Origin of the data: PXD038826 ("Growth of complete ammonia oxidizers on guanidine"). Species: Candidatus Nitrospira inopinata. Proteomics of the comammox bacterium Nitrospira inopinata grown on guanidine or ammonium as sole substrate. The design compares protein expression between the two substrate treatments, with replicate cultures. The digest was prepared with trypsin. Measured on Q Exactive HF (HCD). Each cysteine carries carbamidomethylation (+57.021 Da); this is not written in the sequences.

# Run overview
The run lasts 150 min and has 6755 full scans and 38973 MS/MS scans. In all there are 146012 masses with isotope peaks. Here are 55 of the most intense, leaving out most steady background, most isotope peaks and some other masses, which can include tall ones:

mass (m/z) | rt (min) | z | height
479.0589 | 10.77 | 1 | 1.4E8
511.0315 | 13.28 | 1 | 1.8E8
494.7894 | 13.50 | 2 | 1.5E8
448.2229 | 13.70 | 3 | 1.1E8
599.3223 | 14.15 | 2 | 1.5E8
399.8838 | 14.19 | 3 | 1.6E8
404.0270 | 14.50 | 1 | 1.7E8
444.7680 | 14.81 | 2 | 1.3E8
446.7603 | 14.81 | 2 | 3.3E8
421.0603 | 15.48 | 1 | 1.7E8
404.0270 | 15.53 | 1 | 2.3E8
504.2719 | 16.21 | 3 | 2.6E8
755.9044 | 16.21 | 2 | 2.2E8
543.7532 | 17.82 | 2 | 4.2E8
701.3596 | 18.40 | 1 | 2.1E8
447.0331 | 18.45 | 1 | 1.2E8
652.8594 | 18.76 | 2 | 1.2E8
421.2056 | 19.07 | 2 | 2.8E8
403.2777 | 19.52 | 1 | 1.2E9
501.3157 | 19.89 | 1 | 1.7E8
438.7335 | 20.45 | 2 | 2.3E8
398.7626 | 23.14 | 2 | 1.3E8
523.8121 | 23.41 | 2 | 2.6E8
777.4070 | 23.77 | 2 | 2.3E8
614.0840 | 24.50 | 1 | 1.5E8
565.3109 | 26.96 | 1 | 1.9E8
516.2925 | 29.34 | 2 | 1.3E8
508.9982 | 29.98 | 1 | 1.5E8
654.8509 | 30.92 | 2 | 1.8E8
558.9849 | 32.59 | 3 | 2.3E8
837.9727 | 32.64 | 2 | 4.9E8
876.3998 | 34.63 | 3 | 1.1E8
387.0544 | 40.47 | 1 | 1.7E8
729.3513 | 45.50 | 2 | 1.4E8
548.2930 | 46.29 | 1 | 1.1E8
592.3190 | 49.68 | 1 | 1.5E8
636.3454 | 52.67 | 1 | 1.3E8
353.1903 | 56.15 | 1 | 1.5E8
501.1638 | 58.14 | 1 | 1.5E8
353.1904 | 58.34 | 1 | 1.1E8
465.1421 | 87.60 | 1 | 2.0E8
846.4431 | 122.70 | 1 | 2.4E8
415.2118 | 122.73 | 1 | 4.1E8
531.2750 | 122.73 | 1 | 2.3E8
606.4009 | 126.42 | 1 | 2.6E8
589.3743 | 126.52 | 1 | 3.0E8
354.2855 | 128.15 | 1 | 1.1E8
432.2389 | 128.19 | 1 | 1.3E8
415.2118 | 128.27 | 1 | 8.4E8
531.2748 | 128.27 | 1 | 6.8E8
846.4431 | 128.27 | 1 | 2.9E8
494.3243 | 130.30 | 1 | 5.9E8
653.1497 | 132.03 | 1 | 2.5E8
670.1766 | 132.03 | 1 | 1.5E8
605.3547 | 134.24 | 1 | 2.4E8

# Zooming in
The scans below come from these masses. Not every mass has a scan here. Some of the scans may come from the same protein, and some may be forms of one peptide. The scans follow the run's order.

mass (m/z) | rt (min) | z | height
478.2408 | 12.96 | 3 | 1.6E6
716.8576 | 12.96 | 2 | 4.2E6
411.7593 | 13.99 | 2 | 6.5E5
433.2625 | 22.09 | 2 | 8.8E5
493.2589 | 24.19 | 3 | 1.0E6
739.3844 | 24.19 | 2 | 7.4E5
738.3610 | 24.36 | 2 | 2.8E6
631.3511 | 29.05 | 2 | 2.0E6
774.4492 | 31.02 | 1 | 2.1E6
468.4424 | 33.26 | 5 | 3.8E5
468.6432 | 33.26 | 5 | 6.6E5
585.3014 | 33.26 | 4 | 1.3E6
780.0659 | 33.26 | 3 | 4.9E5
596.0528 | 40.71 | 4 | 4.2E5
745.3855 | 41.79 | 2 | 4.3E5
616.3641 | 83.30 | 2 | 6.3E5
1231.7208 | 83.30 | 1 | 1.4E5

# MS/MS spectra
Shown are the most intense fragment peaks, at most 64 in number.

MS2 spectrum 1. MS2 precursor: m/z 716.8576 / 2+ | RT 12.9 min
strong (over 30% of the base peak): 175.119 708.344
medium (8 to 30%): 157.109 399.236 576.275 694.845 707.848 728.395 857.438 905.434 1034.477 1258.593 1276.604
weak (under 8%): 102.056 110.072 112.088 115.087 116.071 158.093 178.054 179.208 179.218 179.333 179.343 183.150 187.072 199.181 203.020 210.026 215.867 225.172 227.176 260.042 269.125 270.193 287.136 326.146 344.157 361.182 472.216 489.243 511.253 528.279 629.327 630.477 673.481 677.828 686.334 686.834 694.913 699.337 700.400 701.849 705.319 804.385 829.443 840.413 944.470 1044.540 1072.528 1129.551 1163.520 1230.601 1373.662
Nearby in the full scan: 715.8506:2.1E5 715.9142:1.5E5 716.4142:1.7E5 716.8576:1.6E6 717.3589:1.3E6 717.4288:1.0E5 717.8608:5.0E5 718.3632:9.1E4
First choice: RLEETVESQGER
Estimated probability: 0.99
From: Lipopolysaccharide assembly protein A domain-containing protein (NITINOP_0661, A0A0S4KTD4, Candidatus Nitrospira)
Peak annotations: y1 175.119; y3 361.182; y4 489.243; y5 576.275; y6 705.319; y7 804.385; y8 905.434; y9 1034.477; y10 1163.520; y11 1276.604; b2 270.193; b3 399.236; b4 528.279; b5 629.327; b6 728.395; b7 857.438; b8 944.470; b9 1072.528; b10 1129.551; b11 1258.593; y1-H2O 157.109; y1-NH3 158.093; y2-NH3 287.136; y3-NH3 344.157; y4-NH3 472.216; b4-NH3 511.253; b7-NH3 840.413; a6 700.400; a7 829.443; a9 1044.540; a11 1230.601; precursor-H2O++ 707.848; precursor-NH3++ 708.344; int(GE) 187.072; immonium E 102.056; immonium R-NH3 112.088

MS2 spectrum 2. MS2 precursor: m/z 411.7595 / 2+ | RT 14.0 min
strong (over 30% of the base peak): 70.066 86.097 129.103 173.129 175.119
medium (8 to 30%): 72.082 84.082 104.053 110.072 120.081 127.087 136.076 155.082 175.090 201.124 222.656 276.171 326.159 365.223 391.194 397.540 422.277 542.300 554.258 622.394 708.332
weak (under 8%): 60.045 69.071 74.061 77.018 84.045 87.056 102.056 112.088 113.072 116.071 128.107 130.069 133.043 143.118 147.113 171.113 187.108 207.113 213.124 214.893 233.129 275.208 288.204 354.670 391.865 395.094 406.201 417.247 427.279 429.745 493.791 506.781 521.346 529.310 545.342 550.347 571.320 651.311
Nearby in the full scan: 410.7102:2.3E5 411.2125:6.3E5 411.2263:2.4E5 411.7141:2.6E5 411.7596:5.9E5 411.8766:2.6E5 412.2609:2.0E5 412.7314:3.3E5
First choice: SITVFKK
Estimated probability: 0.95
From: Large ribosomal subunit protein bL21 (rplU, A0A0S4KY61, Candidatus Nitrospira)
Peak annotations: y1 147.113; y2 275.208; y3 422.277; y4 521.346; y5 622.394; b2 201.124; y1-H2O 129.103; a1 60.045; a2 173.129; immonium V 72.082; immonium T 74.061; immonium K-NH3 84.082; immonium L/I 86.097; immonium F 120.081

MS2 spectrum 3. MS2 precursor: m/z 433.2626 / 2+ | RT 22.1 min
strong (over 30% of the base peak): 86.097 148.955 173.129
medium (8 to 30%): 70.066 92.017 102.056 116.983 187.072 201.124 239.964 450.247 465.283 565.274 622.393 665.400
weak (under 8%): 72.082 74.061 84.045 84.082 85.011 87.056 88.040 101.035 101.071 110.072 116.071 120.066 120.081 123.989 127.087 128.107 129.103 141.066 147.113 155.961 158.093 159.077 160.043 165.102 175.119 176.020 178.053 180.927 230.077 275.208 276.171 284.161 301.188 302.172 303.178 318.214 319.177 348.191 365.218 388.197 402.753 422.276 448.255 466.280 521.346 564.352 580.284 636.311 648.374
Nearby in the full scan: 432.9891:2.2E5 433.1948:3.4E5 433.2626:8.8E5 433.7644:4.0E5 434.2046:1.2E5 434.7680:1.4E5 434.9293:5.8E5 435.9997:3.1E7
Compared with scan 2, this peptide measures about 43.01 Da heavier. Recurring here: scan 2's b2 and y1. Moved by the same mass: that scan's y2 to 318.214, y3 to 465.283, y4 to 564.352, y5 to 665.400.
First choice: SITVFK(carb)K
Estimated probability: 0.90
From: Large ribosomal subunit protein bL21 (rplU, A0A0S4KY61, Candidatus Nitrospira)
Peak annotations: y1 147.113; y2 318.214; y3 465.283; y4 564.352; y5 665.400; b2 201.124; b3 302.172; y1-H2O 129.103; y2-NH3 301.188; y3-NH3 448.255; y5-NH3 648.374; b3-H2O 284.161; a2 173.129; int(FK(carb)) 319.177; int(TVF) 348.191; immonium V 72.082; immonium T 74.061; immonium K-NH3 84.082; immonium L/I 86.097; immonium F 120.081

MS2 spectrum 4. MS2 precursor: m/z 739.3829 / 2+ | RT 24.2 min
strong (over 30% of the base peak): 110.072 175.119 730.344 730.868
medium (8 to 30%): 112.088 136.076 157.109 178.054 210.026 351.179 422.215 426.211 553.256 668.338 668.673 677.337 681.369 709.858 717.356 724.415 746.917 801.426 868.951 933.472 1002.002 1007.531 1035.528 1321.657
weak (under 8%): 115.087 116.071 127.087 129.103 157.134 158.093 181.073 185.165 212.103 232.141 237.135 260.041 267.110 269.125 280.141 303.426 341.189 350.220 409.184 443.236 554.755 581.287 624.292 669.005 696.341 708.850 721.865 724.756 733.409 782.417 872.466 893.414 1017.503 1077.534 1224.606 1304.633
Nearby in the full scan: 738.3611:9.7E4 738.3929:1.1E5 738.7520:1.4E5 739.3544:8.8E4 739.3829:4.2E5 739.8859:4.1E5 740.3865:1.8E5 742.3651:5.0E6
First choice: RPFAISEAYPNGR
Estimated probability: 0.99
From: Outer membrane protein beta-barrel domain-containing protein (NITINOP_0220, A0A0S4KL83, Candidatus Nitrospira)
Peak annotations: y1 175.119; y2 232.141; y4 443.236; y6 677.337; y8 893.414; y10 1077.534; y11 1224.606; y12 1321.657; b7 801.426; b8 872.466; b9 1035.528; y1-H2O 157.109; y1-NH3 158.093; y4-NH3 426.211; y12-NH3 1304.633; b2-NH3 237.135; a9 1007.531; precursor-NH3++ 730.868; int(PNG) 269.125; immonium R-NH3 112.088; immonium Y 136.076

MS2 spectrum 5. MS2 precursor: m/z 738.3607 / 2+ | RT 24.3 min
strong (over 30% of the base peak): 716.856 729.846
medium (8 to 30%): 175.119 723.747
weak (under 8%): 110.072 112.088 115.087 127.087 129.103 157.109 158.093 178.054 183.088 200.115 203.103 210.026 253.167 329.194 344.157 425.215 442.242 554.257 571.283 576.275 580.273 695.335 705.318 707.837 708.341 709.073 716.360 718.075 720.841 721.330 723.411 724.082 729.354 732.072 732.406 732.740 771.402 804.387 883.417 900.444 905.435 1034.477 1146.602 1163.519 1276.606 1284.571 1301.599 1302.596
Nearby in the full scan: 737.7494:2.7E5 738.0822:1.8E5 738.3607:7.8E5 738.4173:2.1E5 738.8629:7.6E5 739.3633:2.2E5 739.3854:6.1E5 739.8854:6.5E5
Against scan 1, the neutral mass is about 43.01 Da heavier. Shared peaks include scan 1's y1, y5, y6, y7, y8, y9, y10 and y11. Shifted by that mass: scan 1's b3 to 442.242, b4 to 571.283, b6 to 771.402, b7 to 900.444, b11 to 1301.599.
First choice: (carb)-RLEETVESQGER
Estimated probability: 0.90
From: Lipopolysaccharide assembly protein A domain-containing protein (NITINOP_0661, A0A0S4KTD4, Candidatus Nitrospira)
Peak annotations: y1 175.119; y5 576.275; y6 705.318; y7 804.387; y8 905.435; y9 1034.477; y10 1163.519; y11 1276.606; b1 200.115; b3 442.242; b4 571.283; b6 771.402; b7 900.444; b11 1301.599; y1-H2O 157.109; y1-NH3 158.093; y3-NH3 344.157; b3-NH3 425.215; b4-NH3 554.257; b7-NH3 883.417; b11-NH3 1284.571; precursor-H2O++ 729.354; precursor-NH3++ 729.846; immonium R-NH3 112.088; b11 iso1 1302.596

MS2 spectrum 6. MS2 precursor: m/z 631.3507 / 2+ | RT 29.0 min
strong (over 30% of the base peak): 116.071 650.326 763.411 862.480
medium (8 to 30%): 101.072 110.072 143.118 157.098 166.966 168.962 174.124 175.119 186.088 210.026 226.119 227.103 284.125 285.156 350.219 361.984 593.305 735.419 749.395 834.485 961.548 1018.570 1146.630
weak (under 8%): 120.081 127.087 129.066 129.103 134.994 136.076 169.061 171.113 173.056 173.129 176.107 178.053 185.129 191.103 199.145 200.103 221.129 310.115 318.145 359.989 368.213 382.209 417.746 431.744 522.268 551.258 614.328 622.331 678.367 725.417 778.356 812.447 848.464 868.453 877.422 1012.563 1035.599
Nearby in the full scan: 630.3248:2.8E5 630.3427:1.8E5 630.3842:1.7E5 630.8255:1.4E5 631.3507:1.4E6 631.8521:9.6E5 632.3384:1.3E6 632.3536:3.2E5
First choice: LVHGDAGLVVGQP
Estimated probability: 0.99
From: Large ribosomal subunit protein bL21 (rplU, A0A0S4KY61, Candidatus Nitrospira)
Peak annotations: y1 116.071; b3 350.219; b5 522.268; b6 593.305; b7 650.326; b8 763.411; b8++ 382.209; b9 862.480; b9++ 431.744; b10 961.548; b11 1018.570; b12 1146.630; y2-H2O 226.119; y2-NH3 227.103; y3-NH3 284.125; a7 622.331; a8 735.419; a9 834.485; int(AG) 129.066; int(VG-CO) 129.103; int(GL-CO) 143.118; int(VG) 157.098; int(GL) 171.113; int(GD) 173.056; int(GQ) 186.088; int(VV) 199.145; int(VGQ) 285.156; int(HGD) 310.115; immonium Q 101.072; immonium H 110.072

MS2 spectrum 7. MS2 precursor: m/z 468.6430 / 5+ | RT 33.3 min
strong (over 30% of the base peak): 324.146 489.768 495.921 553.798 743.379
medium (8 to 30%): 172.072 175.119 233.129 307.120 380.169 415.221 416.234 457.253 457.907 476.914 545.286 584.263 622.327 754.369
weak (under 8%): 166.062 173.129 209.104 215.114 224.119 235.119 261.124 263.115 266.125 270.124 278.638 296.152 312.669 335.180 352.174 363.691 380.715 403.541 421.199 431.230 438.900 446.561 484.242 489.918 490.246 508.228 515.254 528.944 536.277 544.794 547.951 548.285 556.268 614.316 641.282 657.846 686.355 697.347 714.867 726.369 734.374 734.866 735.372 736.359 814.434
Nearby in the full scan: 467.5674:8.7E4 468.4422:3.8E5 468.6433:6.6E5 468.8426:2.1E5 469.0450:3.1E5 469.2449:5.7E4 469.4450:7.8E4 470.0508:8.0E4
First choice: WHPYIGVGGGAHQFAFRPGGAR selected as M+1
Estimated probability: 0.99
From: Outer membrane protein beta-barrel domain-containing protein (NITINOP_0220, A0A0S4KL83, Candidatus Nitrospira)
Peak annotations: y1 175.119; y5 457.253; y7++ 380.715; y8++ 416.234; y9++ 489.768; y10++ 553.798; y11++ 622.327; y11+++ 415.221; y12++ 657.846; y12+++ 438.900; y13++ 686.355; y13+++ 457.907; y14++ 714.867; y14+++ 476.914; y15++ 743.379; y15+++ 495.921; y16+++ 528.944; y17+++ 547.951; b2 324.146; b3 421.199; b4 584.263; b5 697.347; b6 754.369; b9++ 484.242; y8-NH3 814.434; y10-NH3++ 545.286; y15-NH3++ 734.866; b6-H2O 736.359; a2 296.152; a4 556.268; a6 726.369; int(GGG) 172.072; int(AH) 209.104; int(PY-CO) 233.129; int(HP) 235.119; int(PY) 261.124; int(HQ) 266.125; int(PYIG) 431.230; y17+++ iso1 548.285; y15-NH3++ iso1 735.372

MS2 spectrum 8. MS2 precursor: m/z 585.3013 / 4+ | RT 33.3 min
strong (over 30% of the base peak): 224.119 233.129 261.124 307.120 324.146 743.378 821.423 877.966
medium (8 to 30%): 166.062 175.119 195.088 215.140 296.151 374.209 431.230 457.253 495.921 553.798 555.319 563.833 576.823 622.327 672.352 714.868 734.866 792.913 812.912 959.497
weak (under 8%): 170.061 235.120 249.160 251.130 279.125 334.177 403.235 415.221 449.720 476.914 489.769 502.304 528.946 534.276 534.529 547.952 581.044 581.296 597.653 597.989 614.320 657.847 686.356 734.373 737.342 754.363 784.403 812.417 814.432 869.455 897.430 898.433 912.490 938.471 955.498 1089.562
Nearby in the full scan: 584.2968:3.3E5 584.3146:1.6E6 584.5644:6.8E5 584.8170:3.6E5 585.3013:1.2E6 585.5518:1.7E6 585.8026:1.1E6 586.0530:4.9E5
First choice: WHPYIGVGGGAHQFAFRPGGAR
Estimated probability: 0.99
From: Outer membrane protein beta-barrel domain-containing protein (NITINOP_0220, A0A0S4KL83, Candidatus Nitrospira)
Peak annotations: y1 175.119; y5 457.253; y9++ 489.769; y10++ 553.798; y11++ 622.327; y11+++ 415.221; y12++ 657.847; y13++ 686.356; y14++ 714.868; y14+++ 476.914; y15++ 743.378; y15+++ 495.921; y16++ 792.913; y16+++ 528.946; y17++ 821.423; y17+++ 547.952; y18++ 877.966; y19++ 959.497; y20+++ 672.352; b2 324.146; b6 754.363; y8-NH3 814.432; y10-NH3 1089.562; y15-NH3++ 734.866; y16-NH3++ 784.403; y17-NH3++ 812.912; y18-NH3++ 869.455; a2 296.151; precursor-NH3++++ 581.044; int(PY-CO) 233.129; int(HP) 235.120; int(PY) 261.124; int(YIG) 334.177; int(PYI) 374.209; int(PYIG) 431.230; precursor-NH3++++ iso1 581.296

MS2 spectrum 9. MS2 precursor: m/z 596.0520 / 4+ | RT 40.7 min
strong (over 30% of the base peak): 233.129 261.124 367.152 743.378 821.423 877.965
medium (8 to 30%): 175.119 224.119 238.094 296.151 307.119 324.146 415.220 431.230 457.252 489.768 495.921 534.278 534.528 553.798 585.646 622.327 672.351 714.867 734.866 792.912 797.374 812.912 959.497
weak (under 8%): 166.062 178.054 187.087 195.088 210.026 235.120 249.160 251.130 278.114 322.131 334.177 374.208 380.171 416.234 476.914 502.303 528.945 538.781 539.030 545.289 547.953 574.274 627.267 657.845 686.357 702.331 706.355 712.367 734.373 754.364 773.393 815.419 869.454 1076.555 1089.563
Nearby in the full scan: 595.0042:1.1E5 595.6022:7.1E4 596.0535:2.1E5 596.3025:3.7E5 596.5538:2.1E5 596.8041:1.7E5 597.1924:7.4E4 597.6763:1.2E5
Relative to scan 8, this peptide measures about 43.00 Da heavier. The peaks in common include scan 8's y15+++, y16++, y16+++, y17++, y17+++, y18++, y19++ and y20+++. Shifted by that mass: scan 8's b2 to 367.152, b6 to 797.374.
First choice: (carb)-WHPYIGVGGGAHQFAFRPGGAR
Estimated probability: 0.70
From: Outer membrane protein beta-barrel domain-containing protein (NITINOP_0220, A0A0S4KL83, Candidatus Nitrospira), if the peptide is right
Peak annotations: y1 175.119; y5 457.252; y8++ 416.234; y9++ 489.768; y10++ 553.798; y11++ 622.327; y11+++ 415.220; y12++ 657.845; y13++ 686.357; y14++ 714.867; y14+++ 476.914; y15++ 743.378; y15+++ 495.921; y16++ 792.912; y16+++ 528.945; y17++ 821.423; y17+++ 547.953; y18++ 877.965; y18+++ 585.646; y19++ 959.497; y20+++ 672.351; y21++ 1076.555; y21++++ 538.781; b2 367.152; b4 627.267; b6 797.374; b13++ 702.331; y10-NH3 1089.563; y10-NH3++ 545.289; y14-NH3++ 706.355; y15-NH3++ 734.866; y17-NH3++ 812.912; y18-NH3++ 869.454; int(PY-CO) 233.129; int(HP) 235.120; int(PY) 261.124; int(YIG) 334.177; int(PYI) 374.208; int(PYIG) 431.230; y21++++ iso1 539.030

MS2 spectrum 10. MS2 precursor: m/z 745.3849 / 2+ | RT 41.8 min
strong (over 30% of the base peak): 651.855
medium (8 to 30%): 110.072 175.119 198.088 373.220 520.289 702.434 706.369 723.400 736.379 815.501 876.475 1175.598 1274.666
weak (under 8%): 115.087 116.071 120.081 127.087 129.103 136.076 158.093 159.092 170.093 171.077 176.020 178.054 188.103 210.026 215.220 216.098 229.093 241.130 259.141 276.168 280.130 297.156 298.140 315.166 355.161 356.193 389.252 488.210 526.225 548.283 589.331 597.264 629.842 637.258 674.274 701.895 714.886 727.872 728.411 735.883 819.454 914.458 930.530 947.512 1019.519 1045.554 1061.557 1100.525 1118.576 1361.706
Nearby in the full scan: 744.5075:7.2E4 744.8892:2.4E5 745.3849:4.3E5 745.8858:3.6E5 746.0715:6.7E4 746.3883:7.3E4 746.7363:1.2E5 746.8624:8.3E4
First choice: QSVGGNAGIWFPTR
Estimated probability: 0.99
From: Outer membrane protein beta-barrel domain-containing protein (NITINOP_0220, A0A0S4KL83, Candidatus Nitrospira)
Peak annotations: y1 175.119; y2 276.168; y3 373.220; y4 520.289; y5 706.369; y6 819.454; y7 876.475; y8 947.512; y9 1061.557; y10 1118.576; y11 1175.598; y12 1274.666; y13 1361.706; b2 216.098; b3 315.166; y1-NH3 158.093; y2-NH3 259.141; y3-NH3 356.193; b2-H2O 198.088; b3-H2O 297.156; b3-NH3 298.140; b4-NH3 355.161; b6-NH3 526.225; b7-NH3 597.264; b11-NH3 1100.525; a2 188.103; precursor-H2O++ 736.379; int(GGN) 229.093; immonium F 120.081; immonium W 159.092

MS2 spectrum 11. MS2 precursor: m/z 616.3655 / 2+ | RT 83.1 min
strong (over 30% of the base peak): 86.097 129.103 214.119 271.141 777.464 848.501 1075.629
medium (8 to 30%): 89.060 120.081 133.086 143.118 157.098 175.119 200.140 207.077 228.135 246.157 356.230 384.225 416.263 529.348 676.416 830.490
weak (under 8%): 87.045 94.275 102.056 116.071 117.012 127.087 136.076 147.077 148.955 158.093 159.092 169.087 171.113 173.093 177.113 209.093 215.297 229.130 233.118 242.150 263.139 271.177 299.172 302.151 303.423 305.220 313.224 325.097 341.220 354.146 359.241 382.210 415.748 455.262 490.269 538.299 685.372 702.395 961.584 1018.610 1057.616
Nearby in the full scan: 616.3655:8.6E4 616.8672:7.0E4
First choice: (carb)-IGGIATFLGIAR
Estimated probability: 0.90
From: Molybdopterin synthase catalytic subunit (NITINOP_2823, A0A0S4KTK2, Candidatus Nitrospira)
Peak annotations: y1 175.119; y2 246.157; y3 359.241; y4 416.263; y5 529.348; y6 676.416; y7 777.464; y8 848.501; y9 961.584; y10 1018.610; y11 1075.629; b1 157.098; b2 214.119; b3 271.141; b4 384.225; b5 455.262; b11 1057.616; y1-NH3 158.093; y2-NH3 229.130; y8-H2O 830.490; y8-H2O++ 415.748; b6-H2O 538.299; b7-H2O 685.372; a1 129.103; a4 356.230; int(GI-CO) 143.118; int(GI) 171.113; int(AT) 173.093; int(GGI) 228.135; int(GIA) 242.150; int(GGIA) 299.172; immonium L/I 86.097; immonium F 120.081

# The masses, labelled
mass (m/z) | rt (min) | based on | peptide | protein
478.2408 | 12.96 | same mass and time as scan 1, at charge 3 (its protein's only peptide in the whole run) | RLEETVESQGER | Lipopolysaccharide assembly protein A domain-containing protein (A0A0S4KTD4) (rests on one peptide)
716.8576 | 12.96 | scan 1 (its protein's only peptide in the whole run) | RLEETVESQGER | Lipopolysaccharide assembly protein A domain-containing protein (A0A0S4KTD4) (rests on one peptide)
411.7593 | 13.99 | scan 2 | SITVFKK | rplU
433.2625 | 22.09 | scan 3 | SITVFK(carb)K | rplU
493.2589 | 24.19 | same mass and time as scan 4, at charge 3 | RPFAISEAYPNGR | Outer membrane protein beta-barrel domain-containing protein (A0A0S4KL83)
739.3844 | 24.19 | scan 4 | RPFAISEAYPNGR | Outer membrane protein beta-barrel domain-containing protein (A0A0S4KL83)
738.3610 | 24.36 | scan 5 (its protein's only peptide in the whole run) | (carb)-RLEETVESQGER | Lipopolysaccharide assembly protein A domain-containing protein (A0A0S4KTD4) (rests on one peptide)
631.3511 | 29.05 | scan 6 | LVHGDAGLVVGQP | rplU
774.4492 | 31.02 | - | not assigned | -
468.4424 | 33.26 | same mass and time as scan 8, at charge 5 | WHPYIGVGGGAHQFAFRPGGAR | Outer membrane protein beta-barrel domain-containing protein (A0A0S4KL83)
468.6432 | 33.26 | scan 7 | WHPYIGVGGGAHQFAFRPGGAR selected as M+1 | Outer membrane protein beta-barrel domain-containing protein (A0A0S4KL83)
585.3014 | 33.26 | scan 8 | WHPYIGVGGGAHQFAFRPGGAR | Outer membrane protein beta-barrel domain-containing protein (A0A0S4KL83)
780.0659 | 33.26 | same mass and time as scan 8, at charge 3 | WHPYIGVGGGAHQFAFRPGGAR | Outer membrane protein beta-barrel domain-containing protein (A0A0S4KL83)
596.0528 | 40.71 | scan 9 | (carb)-WHPYIGVGGGAHQFAFRPGGAR (uncertain) | Outer membrane protein beta-barrel domain-containing protein (A0A0S4KL83), if the peptide is right
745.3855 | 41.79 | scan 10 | QSVGGNAGIWFPTR | Outer membrane protein beta-barrel domain-containing protein (A0A0S4KL83)
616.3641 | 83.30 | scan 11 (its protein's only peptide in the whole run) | (carb)-IGGIATFLGIAR | Molybdopterin synthase catalytic subunit (A0A0S4KTK2) (rests on one peptide)
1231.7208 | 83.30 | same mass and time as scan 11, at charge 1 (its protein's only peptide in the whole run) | (carb)-IGGIATFLGIAR | Molybdopterin synthase catalytic subunit (A0A0S4KTK2) (rests on one peptide)

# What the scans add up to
- Scans 2, 3 and 6: 2 peptides of Large ribosomal subunit protein bL21 (rplU, A0A0S4KY61, Candidatus Nitrospira). These scans cover residues 40-52 and 71-77 of its 104 residues.
- Scans 4, 7, 8 and 10: 3 peptides of Outer membrane protein beta-barrel domain-containing protein (NITINOP_0220, A0A0S4KL83, Candidatus Nitrospira). These scans cover residues 70-83 and 140-174 of its 264 residues. Scan 9 may belong here too.